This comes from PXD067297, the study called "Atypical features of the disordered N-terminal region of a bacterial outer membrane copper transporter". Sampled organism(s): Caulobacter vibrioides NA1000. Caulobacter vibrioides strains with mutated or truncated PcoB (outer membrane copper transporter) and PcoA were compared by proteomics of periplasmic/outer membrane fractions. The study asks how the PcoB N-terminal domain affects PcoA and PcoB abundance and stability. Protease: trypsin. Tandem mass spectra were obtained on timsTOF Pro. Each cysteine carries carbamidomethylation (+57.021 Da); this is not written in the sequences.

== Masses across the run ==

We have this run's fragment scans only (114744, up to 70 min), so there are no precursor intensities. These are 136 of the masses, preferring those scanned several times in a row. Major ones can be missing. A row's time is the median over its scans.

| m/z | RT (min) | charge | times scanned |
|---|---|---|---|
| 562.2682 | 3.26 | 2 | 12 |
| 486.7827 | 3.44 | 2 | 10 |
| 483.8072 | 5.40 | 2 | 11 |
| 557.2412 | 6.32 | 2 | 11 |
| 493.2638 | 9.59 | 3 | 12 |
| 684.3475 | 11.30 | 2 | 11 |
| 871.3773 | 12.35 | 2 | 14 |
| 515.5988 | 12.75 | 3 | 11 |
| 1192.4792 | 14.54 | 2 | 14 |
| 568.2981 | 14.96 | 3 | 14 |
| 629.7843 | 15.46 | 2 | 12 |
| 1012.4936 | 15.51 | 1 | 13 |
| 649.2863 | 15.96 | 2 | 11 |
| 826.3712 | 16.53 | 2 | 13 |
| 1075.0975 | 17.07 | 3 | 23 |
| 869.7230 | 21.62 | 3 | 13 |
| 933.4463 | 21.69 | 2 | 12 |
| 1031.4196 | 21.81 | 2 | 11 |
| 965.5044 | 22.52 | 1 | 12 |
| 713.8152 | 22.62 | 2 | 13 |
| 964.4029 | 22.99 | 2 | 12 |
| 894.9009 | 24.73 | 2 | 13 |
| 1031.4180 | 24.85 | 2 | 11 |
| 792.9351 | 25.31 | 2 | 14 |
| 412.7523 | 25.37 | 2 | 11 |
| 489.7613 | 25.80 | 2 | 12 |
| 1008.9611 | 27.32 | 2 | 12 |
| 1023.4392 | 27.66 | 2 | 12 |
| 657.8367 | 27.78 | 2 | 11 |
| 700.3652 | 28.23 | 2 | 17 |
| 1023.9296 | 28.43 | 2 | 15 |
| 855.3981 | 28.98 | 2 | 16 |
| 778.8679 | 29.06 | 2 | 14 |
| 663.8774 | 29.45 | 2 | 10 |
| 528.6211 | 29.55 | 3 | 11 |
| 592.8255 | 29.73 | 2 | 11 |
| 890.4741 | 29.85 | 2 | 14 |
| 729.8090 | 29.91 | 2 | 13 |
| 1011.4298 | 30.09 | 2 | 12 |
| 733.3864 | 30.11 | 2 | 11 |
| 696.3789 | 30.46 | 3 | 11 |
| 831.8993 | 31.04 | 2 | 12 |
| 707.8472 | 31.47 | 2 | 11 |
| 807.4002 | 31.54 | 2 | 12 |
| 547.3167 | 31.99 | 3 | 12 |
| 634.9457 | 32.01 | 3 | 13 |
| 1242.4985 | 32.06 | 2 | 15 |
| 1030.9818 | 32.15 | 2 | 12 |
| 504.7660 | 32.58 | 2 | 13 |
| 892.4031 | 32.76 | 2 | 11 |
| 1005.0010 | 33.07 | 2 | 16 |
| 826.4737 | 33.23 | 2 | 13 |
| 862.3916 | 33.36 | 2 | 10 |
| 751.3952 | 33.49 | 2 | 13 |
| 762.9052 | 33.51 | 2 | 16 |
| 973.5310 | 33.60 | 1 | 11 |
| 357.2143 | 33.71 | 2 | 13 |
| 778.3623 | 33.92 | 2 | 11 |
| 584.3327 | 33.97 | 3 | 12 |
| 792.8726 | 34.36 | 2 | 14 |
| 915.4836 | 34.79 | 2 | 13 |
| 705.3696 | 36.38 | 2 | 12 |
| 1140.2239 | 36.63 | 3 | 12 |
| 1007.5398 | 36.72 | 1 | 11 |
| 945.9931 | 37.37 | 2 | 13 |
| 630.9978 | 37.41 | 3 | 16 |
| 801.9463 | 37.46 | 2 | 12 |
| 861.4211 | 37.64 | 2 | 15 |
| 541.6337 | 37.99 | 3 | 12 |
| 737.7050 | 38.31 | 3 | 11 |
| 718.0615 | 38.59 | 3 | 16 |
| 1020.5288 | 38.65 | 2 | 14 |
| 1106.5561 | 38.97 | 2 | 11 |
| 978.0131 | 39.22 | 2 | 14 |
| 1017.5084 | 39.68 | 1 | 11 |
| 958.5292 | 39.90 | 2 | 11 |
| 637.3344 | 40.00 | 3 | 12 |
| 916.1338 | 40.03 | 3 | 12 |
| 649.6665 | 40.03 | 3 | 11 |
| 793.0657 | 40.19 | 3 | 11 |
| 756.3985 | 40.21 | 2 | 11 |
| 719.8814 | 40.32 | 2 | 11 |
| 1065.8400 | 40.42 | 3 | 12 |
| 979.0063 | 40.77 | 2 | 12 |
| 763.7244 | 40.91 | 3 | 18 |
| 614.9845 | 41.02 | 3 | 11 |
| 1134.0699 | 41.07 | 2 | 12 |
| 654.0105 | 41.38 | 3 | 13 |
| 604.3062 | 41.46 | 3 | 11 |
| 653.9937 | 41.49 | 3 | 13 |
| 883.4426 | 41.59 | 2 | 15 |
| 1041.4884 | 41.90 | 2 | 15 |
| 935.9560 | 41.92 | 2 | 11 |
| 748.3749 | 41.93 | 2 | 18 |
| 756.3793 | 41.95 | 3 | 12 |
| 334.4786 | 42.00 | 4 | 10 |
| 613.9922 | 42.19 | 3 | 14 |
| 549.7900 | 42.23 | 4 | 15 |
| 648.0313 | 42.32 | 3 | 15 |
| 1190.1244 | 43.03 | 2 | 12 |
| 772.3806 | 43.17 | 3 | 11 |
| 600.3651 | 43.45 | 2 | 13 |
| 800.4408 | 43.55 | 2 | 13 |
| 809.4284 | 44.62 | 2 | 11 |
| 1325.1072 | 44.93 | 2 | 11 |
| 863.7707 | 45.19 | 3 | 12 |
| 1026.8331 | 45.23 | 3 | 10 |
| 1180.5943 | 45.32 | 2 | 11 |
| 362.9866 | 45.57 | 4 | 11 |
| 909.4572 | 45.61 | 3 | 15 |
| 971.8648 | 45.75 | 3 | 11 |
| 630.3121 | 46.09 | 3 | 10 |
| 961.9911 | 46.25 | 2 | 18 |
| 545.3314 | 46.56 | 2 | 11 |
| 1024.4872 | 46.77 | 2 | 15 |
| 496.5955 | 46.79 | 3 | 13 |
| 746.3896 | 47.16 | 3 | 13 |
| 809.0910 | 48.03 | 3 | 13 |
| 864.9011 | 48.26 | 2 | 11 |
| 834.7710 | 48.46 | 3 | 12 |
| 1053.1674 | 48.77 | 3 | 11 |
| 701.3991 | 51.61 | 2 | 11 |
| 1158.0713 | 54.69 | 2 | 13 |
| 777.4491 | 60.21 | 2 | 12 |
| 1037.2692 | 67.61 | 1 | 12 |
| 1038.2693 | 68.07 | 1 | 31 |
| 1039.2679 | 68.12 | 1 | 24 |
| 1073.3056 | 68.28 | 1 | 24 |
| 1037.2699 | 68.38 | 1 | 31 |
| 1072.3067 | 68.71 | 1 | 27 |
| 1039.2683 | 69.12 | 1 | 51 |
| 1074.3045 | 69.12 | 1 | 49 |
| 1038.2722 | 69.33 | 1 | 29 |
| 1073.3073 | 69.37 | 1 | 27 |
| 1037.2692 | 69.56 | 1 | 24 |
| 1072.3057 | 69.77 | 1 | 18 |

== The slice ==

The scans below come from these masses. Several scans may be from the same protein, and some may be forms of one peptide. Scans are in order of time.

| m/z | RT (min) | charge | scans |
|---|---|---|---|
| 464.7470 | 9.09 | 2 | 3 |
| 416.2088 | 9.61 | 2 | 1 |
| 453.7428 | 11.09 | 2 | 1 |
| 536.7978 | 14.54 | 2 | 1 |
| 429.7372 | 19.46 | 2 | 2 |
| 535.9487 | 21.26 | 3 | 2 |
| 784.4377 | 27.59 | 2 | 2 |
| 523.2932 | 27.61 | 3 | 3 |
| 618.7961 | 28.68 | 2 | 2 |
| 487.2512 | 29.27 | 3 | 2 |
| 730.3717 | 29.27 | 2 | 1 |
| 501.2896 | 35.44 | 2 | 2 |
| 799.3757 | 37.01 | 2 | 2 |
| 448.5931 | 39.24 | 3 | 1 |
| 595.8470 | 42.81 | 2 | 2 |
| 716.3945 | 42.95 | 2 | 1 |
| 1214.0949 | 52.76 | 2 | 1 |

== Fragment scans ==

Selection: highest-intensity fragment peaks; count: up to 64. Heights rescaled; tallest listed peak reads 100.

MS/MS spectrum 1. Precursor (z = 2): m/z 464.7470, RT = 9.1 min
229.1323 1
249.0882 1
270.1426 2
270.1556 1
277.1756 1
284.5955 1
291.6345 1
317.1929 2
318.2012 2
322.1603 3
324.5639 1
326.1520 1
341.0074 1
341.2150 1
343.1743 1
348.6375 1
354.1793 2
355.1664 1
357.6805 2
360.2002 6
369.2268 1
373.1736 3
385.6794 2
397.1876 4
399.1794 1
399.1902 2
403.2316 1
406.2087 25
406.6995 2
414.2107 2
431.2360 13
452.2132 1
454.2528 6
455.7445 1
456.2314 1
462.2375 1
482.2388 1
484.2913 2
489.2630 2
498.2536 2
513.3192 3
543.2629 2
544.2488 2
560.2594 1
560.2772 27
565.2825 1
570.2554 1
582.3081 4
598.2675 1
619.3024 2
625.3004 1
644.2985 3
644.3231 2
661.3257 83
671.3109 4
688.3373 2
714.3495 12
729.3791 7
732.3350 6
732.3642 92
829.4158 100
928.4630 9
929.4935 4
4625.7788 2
Rank 1: VPATEAQGR (almost certain, 99%)
Protein: Peptide chain release factor 1 (prfA, Q9A9V5)
Annotated peaks: 270.1426 (internal-PAT); 322.1603 (y6-H2O++); 343.1743 (y3-NH3); 357.6805 (y7-H2O++); 360.2002 (y3); 373.1736 (internal-ATEA); 399.1902 (internal-PATE); 406.2087 (y8-H2O++); 406.6995 (y8-NH3++); 414.2107 (y4-NH3); 431.2360 (y4); 455.7445 (parent-H2O++); 456.2314 (parent-NH3++); 498.2536 (b5); 560.2772 (y5); 644.2985 (y6-NH3); 661.3257 (y6); 714.3495 (y7-H2O); 732.3642 (y7); 829.4158 (y8)
Looks chimeric with: AEFQHAAR, charge 2, m/z 465.23; its peaks: 317.1929 (y3); 454.2528 (y4); 582.3081 (y5); 729.3791 (y6)

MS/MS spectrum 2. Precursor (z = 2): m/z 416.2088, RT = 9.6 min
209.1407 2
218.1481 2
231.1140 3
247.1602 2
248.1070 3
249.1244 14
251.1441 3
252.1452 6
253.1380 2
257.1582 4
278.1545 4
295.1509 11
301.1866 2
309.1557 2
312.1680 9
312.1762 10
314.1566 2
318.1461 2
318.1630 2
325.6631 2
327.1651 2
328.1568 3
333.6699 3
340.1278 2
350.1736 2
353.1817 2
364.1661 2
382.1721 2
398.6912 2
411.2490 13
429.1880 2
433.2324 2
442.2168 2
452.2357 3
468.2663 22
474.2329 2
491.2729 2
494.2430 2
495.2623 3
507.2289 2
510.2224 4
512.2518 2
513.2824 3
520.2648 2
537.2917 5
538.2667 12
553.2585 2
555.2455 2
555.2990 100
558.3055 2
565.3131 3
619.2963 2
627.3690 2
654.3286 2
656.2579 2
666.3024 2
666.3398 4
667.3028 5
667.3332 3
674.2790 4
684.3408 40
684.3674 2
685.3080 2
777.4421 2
Rank 1: FESGVHR (almost certain, 99%)
Protein: Peptide chain release factor 1 (prfA, Q9A9V5)
Annotated peaks: 249.1244 (a2); 278.1545 (y5++); 295.1509 (y2-NH3); 312.1762 (y2); 333.6699 (y6-H2O++); 411.2490 (y3); 468.2663 (y4); 537.2917 (y5-H2O); 538.2667 (y5-NH3); 555.2990 (y5); 666.3398 (y6-H2O); 684.3408 (y6)

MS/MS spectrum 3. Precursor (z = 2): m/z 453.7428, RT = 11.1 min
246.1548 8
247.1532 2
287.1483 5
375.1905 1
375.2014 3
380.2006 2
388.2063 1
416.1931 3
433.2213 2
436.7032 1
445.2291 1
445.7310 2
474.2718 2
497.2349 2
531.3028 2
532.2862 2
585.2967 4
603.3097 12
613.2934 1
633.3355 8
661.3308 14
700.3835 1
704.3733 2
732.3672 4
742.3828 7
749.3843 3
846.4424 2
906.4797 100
Rank 1: FREVEAR (almost certain, 99%)
Protein: Peptide chain release factor 1 (prfA, Q9A9V5)
Annotated peaks: 246.1548 (y2); 287.1483 (b2-NH3); 375.2014 (y3); 416.1931 (b3-NH3); 433.2213 (b3); 445.2291 (parent-NH3++); 474.2718 (y4); 532.2862 (b4); 585.2967 (y5-H2O); 603.3097 (y5); 633.3355 (a5); 661.3308 (b5); 704.3733 (a6); 732.3672 (b6); 742.3828 (y6-NH3); 906.4797 (parent)

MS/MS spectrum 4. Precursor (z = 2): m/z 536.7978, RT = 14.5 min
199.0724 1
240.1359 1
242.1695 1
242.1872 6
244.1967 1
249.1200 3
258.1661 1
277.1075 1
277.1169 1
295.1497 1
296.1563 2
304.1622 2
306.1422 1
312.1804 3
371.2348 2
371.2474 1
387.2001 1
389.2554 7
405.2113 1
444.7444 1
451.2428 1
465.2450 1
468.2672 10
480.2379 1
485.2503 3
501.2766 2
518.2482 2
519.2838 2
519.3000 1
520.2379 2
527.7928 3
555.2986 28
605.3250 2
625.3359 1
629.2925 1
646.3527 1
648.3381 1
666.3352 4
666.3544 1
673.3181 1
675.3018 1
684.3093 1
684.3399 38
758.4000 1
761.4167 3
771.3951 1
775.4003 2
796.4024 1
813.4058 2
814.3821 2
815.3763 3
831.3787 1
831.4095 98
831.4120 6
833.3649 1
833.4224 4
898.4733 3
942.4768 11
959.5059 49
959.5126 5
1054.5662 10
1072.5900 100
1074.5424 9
Against scan 2, the neutral mass is about 241.18 Da heavier. The peaks in common include scan 2's y2, y4, y5 and y6.
Rank 1: LKFESGVHR (almost certain, 99%)
Protein: Peptide chain release factor 1 (prfA, Q9A9V5)
Annotated peaks: 242.1872 (b2); 295.1497 (y2-NH3); 312.1804 (y2); 371.2474 (b3-H2O); 387.2001 (internal-KFE-H2O); 389.2554 (b3); 405.2113 (internal-KFE); 451.2428 (y4-NH3); 468.2672 (y4); 501.2766 (b4-NH3); 527.7928 (parent-H2O++); 555.2986 (y5); 605.3250 (b5); 666.3352 (y6-H2O); 684.3399 (y6); 761.4167 (b7); 813.4058 (y7-H2O); 814.3821 (y7-NH3); 831.4120 (y7); 898.4733 (b8); 942.4768 (y8-NH3); 959.5059 (y8); 1072.5900 (parent)

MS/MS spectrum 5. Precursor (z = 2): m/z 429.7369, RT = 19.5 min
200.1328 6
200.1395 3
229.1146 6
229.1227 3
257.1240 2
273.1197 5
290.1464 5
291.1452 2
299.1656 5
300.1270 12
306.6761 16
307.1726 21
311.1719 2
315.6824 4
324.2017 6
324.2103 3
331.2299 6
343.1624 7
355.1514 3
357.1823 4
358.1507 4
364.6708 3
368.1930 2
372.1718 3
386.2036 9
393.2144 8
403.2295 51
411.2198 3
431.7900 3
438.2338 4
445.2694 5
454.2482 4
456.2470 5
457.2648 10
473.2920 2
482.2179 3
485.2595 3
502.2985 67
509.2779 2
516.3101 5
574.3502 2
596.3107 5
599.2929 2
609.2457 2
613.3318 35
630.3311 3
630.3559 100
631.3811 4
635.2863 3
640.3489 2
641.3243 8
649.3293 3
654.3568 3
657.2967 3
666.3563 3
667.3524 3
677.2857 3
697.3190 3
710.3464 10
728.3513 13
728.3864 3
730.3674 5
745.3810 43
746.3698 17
Rank 1: LDQVLDR (almost certain, 98%)
Protein: Peptide chain release factor 1 (prfA, Q9A9V5)
Annotated peaks: 229.1146 (b2); 273.1197 (y2-NH3); 290.1464 (y2); 306.6761 (y5-H2O++); 307.1726 (y5-NH3++); 315.6824 (y5++); 343.1624 (internal-DQV); 357.1823 (b3); 386.2036 (y3-NH3); 403.2295 (y3); 438.2338 (b4-H2O); 456.2470 (b4); 502.2985 (y4); 613.3318 (y5-NH3); 630.3559 (y5); 728.3513 (y6-NH3); 745.3810 (y6)

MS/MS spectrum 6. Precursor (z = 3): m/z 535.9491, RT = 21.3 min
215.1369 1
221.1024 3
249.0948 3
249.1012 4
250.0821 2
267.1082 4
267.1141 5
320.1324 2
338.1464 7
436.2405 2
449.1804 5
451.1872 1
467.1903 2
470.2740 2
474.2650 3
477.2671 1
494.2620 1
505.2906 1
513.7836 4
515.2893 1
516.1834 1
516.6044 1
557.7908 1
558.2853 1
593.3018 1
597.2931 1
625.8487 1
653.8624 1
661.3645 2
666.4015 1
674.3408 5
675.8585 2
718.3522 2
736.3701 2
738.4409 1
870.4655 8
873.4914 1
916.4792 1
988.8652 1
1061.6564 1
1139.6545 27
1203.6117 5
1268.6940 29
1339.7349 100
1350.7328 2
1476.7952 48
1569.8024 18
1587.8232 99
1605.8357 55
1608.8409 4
Rank 1: EHAELRPVAEAVER (almost certain, 99%)
Protein: Peptide chain release factor 1 (prfA, Q9A9V5)
Annotated peaks: 249.1012 (b2-H2O); 267.1082 (b2); 320.1324 (b3-H2O); 338.1464 (b3); 449.1804 (b4-H2O); 467.1903 (b4); 470.2740 (internal-AELR); 474.2650 (y4); 513.7836 (y9++); 557.7908 (b10-H2O++); 558.2853 (b10-NH3++); 593.3018 (b11-H2O++); 625.8487 (y11-H2O++); 661.3645 (y12-H2O++); 674.3408 (y6); 718.3522 (b6-H2O); 736.3701 (b6); 870.4655 (y8); 1139.6545 (y10); 1203.6117 (b11); 1268.6940 (y11); 1339.7349 (y12); 1476.7952 (y13); 1605.8357 (parent)

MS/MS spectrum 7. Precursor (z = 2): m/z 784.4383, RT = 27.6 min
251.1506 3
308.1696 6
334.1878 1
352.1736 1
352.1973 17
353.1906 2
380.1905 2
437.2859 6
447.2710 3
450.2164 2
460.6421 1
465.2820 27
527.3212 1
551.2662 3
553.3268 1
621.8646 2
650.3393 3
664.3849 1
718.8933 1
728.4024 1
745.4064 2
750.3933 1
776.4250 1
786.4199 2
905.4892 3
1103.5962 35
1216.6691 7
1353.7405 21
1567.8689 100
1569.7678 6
Rank 1: ITHLPTGVVVTSSEK (almost certain, 99%)
Protein: Peptide chain release factor 1 (prfA, Q9A9V5)
Annotated peaks: 251.1506 (internal-HL); 334.1878 (b3-H2O); 352.1973 (b3); 437.2859 (a4); 447.2710 (b4-H2O); 450.2164 (y4); 465.2820 (b4); 551.2662 (y5); 650.3393 (y6); 718.8933 (y14-H2O++); 905.4892 (y9); 1103.5962 (y11); 1216.6691 (y12); 1353.7405 (y13); 1567.8689 (parent)

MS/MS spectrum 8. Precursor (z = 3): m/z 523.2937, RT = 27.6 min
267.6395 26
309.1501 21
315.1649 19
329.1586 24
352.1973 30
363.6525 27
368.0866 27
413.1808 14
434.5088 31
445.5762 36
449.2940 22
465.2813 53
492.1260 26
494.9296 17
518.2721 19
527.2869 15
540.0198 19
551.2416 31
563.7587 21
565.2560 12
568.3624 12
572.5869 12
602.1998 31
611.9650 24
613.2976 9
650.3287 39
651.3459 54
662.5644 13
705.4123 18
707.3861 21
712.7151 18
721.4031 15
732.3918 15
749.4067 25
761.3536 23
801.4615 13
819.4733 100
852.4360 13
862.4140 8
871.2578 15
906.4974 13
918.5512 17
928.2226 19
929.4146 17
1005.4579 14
Same neutral mass as scan 7, in a different charge state and at about the same time. Recurring here: scan 7's b3, b4 and y6.
Rank 1: ITHLPTGVVVTSSEK (highly likely, 90%)
Protein: Peptide chain release factor 1 (prfA, Q9A9V5)
Annotated peaks: 352.1973 (b3); 465.2813 (b4); 650.3287 (y6); 749.4067 (y7); 801.4615 (b8-H2O); 819.4733 (b8); 918.5512 (b9)

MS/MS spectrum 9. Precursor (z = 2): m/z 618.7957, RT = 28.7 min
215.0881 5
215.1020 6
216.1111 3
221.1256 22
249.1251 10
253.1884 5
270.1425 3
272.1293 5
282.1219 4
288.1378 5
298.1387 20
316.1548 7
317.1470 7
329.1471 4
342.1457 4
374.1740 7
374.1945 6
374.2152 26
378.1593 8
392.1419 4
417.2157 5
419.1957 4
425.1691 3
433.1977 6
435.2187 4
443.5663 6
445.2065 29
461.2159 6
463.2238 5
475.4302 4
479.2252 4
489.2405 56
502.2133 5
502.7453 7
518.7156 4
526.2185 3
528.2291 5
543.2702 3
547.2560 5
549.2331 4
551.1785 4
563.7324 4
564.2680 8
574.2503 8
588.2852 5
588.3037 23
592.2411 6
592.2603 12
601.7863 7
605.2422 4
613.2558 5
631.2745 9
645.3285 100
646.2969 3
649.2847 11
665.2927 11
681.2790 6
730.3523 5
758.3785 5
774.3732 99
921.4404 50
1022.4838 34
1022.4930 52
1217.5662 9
Rank 1: DVTFEGVDGAAR (almost certain, 99%)
Protein: 4-deoxy-L-threo-5-hexosulose-uronate ketol-isomerase (kduI, B8H5V5)
Annotated peaks: 215.1020 (b2); 249.1251 (internal-TF); 298.1387 (b3-H2O); 316.1548 (b3); 329.1471 (internal-GVDG); 374.2152 (y4); 445.2065 (b4-H2O); 461.2159 (y9++); 463.2238 (b4); 489.2405 (y5); 502.7453 (y10-H2O++); 564.2680 (a5); 574.2503 (b5-H2O); 588.3037 (y6); 592.2603 (b5); 631.2745 (b6-H2O); 645.3285 (y7); 649.2847 (b6); 730.3523 (b7-H2O); 774.3732 (y8); 921.4404 (y9); 1022.4930 (y10)

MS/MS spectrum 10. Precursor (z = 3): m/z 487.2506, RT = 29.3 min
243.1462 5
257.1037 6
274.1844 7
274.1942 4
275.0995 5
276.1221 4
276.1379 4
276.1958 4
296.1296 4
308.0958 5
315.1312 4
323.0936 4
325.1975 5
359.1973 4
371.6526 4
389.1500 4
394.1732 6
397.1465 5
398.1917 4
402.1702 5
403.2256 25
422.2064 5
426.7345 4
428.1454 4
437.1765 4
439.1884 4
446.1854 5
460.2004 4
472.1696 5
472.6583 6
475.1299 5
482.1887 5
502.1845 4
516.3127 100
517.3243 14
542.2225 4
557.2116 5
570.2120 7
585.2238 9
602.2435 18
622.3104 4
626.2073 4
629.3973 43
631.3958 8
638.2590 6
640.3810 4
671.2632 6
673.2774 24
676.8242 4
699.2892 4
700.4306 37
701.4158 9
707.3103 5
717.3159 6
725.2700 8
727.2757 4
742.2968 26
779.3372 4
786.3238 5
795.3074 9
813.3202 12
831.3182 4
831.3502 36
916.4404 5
Rank 1: DKDENASAILEVR (almost certain, 99%)
Protein: Peptide chain release factor 1 (prfA, Q9A9V5)
Annotated peaks: 274.1844 (y2); 315.1312 (internal-ENA); 371.6526 (b7-H2O++); 403.2256 (y3); 516.3127 (y4); 585.2238 (b5-NH3); 602.2435 (b5); 629.3973 (y5); 673.2774 (b6); 700.4306 (y6); 742.2968 (b7-H2O); 831.3502 (b8)

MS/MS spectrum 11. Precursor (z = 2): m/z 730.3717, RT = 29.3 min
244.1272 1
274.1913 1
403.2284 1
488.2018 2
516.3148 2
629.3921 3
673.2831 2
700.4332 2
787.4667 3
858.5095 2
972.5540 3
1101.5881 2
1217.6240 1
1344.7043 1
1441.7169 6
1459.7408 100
The same neutral mass as scan 10, at another charge and at about the same time. The peaks in common include scan 10's b6, y2, y3, y4, y5 and y6.
Rank 1: DKDENASAILEVR (almost certain, 99%)
Protein: Peptide chain release factor 1 (prfA, Q9A9V5)
Annotated peaks: 244.1272 (b2); 274.1913 (y2); 403.2284 (y3); 488.2018 (b4); 516.3148 (y4); 629.3921 (y5); 673.2831 (b6); 700.4332 (y6); 787.4667 (y7); 858.5095 (y8); 972.5540 (y9); 1101.5881 (y10); 1344.7043 (y12); 1459.7408 (parent)

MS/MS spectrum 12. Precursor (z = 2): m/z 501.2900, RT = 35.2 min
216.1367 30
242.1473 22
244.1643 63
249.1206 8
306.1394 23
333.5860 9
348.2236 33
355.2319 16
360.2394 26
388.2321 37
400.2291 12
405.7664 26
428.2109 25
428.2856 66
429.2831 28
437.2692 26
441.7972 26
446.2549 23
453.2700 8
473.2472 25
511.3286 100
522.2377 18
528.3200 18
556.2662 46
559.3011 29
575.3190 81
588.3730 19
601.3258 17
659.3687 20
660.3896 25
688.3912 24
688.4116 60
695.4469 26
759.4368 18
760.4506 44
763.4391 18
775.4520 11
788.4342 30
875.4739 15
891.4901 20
Rank 1: ELALM[+15.9949]LAPK (almost certain, 99%)
Protein: Peptide chain release factor 1 (prfA, Q9A9V5)
Annotated peaks: 244.1643 (y2); 428.2856 (y4); 575.3190 (y5); 688.4116 (y6); 759.4368 (y7)

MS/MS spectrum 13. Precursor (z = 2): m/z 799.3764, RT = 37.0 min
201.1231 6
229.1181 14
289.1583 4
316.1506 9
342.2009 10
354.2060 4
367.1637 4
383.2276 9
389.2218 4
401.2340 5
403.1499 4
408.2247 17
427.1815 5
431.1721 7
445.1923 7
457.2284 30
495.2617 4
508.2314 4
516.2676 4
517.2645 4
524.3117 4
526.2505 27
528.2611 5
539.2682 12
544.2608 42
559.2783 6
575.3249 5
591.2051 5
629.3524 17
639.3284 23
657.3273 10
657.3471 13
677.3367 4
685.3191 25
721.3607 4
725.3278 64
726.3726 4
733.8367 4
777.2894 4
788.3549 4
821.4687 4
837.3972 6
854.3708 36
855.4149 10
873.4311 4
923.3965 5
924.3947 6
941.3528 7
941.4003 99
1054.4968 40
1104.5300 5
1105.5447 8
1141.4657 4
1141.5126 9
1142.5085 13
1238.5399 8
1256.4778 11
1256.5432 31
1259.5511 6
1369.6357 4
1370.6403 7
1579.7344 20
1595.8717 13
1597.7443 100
Rank 1: VEIDSISEGEMGGFK (almost certain, 99%)
Protein: Peptide chain release factor 1 (prfA, Q9A9V5)
Annotated peaks: 201.1231 (a2); 229.1181 (b2); 316.1506 (internal-IDS); 342.2009 (b3); 408.2247 (y4); 445.1923 (internal-EIDS); 457.2284 (b4); 516.2676 (a5); 526.2505 (b5-H2O); 539.2682 (y5); 544.2608 (b5); 629.3524 (a6); 639.3284 (b6-H2O); 657.3471 (b6); 685.3191 (y13++); 725.3278 (y7); 726.3726 (b7-H2O); 854.3708 (y8); 855.4149 (b8-H2O); 873.4311 (b8); 923.3965 (y9-H2O); 924.3947 (y9-H2O iso1); 941.4003 (y9); 1054.4968 (y10); 1141.5126 (y11); 1238.5399 (y12-H2O); 1256.5432 (y12); 1369.6357 (y13); 1370.6403 (y13 iso1); 1597.7443 (parent)

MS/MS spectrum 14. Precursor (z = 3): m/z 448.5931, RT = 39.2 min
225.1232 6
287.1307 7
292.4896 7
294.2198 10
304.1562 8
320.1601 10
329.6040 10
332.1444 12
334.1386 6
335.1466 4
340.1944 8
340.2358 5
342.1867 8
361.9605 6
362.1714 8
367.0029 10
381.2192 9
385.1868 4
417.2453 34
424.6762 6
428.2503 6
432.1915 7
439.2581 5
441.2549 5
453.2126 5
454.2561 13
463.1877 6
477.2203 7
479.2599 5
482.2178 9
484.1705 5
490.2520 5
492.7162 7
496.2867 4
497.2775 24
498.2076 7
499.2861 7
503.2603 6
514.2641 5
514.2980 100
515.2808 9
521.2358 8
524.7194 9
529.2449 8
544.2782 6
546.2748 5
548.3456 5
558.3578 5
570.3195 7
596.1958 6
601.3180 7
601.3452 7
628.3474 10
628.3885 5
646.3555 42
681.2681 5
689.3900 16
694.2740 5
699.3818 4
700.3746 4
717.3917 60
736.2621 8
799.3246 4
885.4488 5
Rank 1: KLAFADAIPLER (highly likely, 90%)
Protein: 4-deoxy-L-threo-5-hexosulose-uronate ketol-isomerase (kduI, B8H5V5)
Annotated peaks: 334.1386 (internal-FAD); 417.2453 (y3); 496.2867 (y4-H2O); 514.2980 (y4); 628.3474 (b6-H2O); 646.3555 (b6); 699.3818 (b7-H2O); 717.3917 (b7)

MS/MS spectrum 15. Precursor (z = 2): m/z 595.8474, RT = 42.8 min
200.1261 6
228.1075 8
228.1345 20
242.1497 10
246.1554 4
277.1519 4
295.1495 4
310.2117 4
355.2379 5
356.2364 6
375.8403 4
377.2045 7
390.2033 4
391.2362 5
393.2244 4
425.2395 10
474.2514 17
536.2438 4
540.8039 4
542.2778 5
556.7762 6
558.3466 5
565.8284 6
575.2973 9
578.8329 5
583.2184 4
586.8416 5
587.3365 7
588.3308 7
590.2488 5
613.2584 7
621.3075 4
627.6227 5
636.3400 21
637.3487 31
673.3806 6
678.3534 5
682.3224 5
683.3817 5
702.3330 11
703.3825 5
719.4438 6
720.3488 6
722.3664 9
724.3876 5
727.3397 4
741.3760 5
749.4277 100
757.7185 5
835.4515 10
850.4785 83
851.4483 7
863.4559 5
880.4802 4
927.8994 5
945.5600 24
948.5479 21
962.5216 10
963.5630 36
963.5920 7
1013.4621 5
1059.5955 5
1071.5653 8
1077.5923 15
Rank 1: INLTLYNLAR (almost certain, 99%)
Protein: Peptide chain release factor 1 (prfA, Q9A9V5)
Annotated peaks: 228.1345 (b2); 246.1554 (y2); 277.1519 (internal-LY); 425.2395 (b4-NH3); 586.8416 (parent-H2O++); 587.3365 (parent-NH3++); 636.3400 (y5); 749.4277 (y6); 850.4785 (y7); 945.5600 (y8-H2O); 963.5630 (y8); 1059.5955 (y9-H2O); 1077.5923 (y9)
Looks chimeric with: LQLLFTPTEK, charge 2, m/z 595.34; its peaks: 242.1497 (b2); 377.2045 (y3); 474.2514 (y4); 722.3664 (y6); 835.4515 (y7)

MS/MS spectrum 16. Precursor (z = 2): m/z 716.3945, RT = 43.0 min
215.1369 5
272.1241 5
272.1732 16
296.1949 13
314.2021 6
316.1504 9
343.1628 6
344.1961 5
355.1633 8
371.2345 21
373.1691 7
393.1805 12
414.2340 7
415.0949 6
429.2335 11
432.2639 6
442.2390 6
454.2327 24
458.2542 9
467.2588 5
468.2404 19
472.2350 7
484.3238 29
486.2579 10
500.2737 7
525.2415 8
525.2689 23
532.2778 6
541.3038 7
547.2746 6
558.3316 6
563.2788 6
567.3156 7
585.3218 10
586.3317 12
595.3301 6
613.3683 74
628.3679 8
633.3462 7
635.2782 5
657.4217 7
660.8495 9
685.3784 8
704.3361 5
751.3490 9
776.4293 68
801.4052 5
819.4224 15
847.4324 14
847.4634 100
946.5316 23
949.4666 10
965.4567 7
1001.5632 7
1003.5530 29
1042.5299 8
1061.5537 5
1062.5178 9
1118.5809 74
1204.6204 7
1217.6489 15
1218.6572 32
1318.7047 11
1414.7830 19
Rank 1: ITVDGVAYEIVPR (almost certain, 99%)
Protein: 4-deoxy-L-threo-5-hexosulose-uronate ketol-isomerase (kduI, B8H5V5)
Annotated peaks: 215.1369 (b2); 272.1241 (internal-VDG); 272.1732 (y2); 296.1949 (b3-H2O); 314.2021 (b3); 316.1504 (internal-TVD); 343.1628 (internal-DGVA); 371.2345 (y3); 373.1691 (internal-TVDG); 429.2335 (b4); 468.2404 (b5-H2O); 484.3238 (y4); 486.2579 (b5); 567.3156 (b6-H2O); 585.3218 (b6); 613.3683 (y5); 776.4293 (y6); 801.4052 (b8-H2O); 819.4224 (b8); 847.4634 (y7); 946.5316 (y8); 1003.5530 (y9); 1061.5537 (b10); 1118.5809 (y10); 1217.6489 (y11); 1318.7047 (y12)

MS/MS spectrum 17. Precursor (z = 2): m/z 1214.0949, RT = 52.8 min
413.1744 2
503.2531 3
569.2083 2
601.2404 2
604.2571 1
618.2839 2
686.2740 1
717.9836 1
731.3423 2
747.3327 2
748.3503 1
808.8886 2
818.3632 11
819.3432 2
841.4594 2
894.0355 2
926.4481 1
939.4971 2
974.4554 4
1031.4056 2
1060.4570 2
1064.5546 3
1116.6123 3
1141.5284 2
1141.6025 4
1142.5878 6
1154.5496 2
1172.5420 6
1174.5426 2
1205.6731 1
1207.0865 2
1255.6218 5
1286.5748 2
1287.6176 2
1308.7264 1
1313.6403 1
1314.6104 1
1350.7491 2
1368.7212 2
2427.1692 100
Rank 1: IMEGDALDDVINPLIAEDQAER (highly likely, 90%)
Protein: Peptide chain release factor 1 (prfA, Q9A9V5)
Annotated peaks: 503.2531 (y4); 618.2839 (y5); 747.3327 (y6); 818.3632 (y7); 1141.6025 (y10); 1154.5496 (b11-H2O); 1172.5420 (b11); 1255.6218 (y11); 1286.5748 (b12); 1368.7212 (y12); 2427.1692 (parent)

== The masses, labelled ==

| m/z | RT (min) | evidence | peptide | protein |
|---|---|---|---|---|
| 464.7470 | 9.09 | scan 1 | VPATEAQGR | prfA |
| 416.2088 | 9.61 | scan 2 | FESGVHR | prfA |
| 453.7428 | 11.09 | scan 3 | FREVEAR | prfA |
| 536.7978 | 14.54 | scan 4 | LKFESGVHR | prfA |
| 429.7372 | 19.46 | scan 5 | LDQVLDR | prfA |
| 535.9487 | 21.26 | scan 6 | EHAELRPVAEAVER | prfA |
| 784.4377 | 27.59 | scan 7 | ITHLPTGVVVTSSEK | prfA |
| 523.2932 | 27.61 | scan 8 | ITHLPTGVVVTSSEK | prfA |
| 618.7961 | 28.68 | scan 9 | DVTFEGVDGAAR | kduI |
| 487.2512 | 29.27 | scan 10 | DKDENASAILEVR | prfA |
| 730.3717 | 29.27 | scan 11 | DKDENASAILEVR | prfA |
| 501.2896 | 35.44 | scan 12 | ELALM[+15.9949]LAPK | prfA |
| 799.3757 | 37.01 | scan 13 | VEIDSISEGEMGGFK | prfA |
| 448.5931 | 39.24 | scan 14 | KLAFADAIPLER | kduI |
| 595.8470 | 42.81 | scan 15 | INLTLYNLAR | prfA |
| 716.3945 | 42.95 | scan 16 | ITVDGVAYEIVPR | kduI |
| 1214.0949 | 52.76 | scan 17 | IMEGDALDDVINPLIAEDQAER | prfA |

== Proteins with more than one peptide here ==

- Scans 1, 2, 3, 4, 5, 6, 7, 8, 10, 11, 12, 13, 15 and 17: 12 peptides of Peptide chain release factor 1 (prfA, Q9A9V5). These scans cover residues 8-21, 37-50, 91-112, 142-156, 171-179, 183-191, 241-255 and 316-347 of its 356 residues.
- Scans 9, 14 and 16: 3 peptides of 4-deoxy-L-threo-5-hexosulose-uronate ketol-isomerase (kduI, B8H5V5). These scans cover residues 92-104, 115-126 and 142-153 of its 279 residues.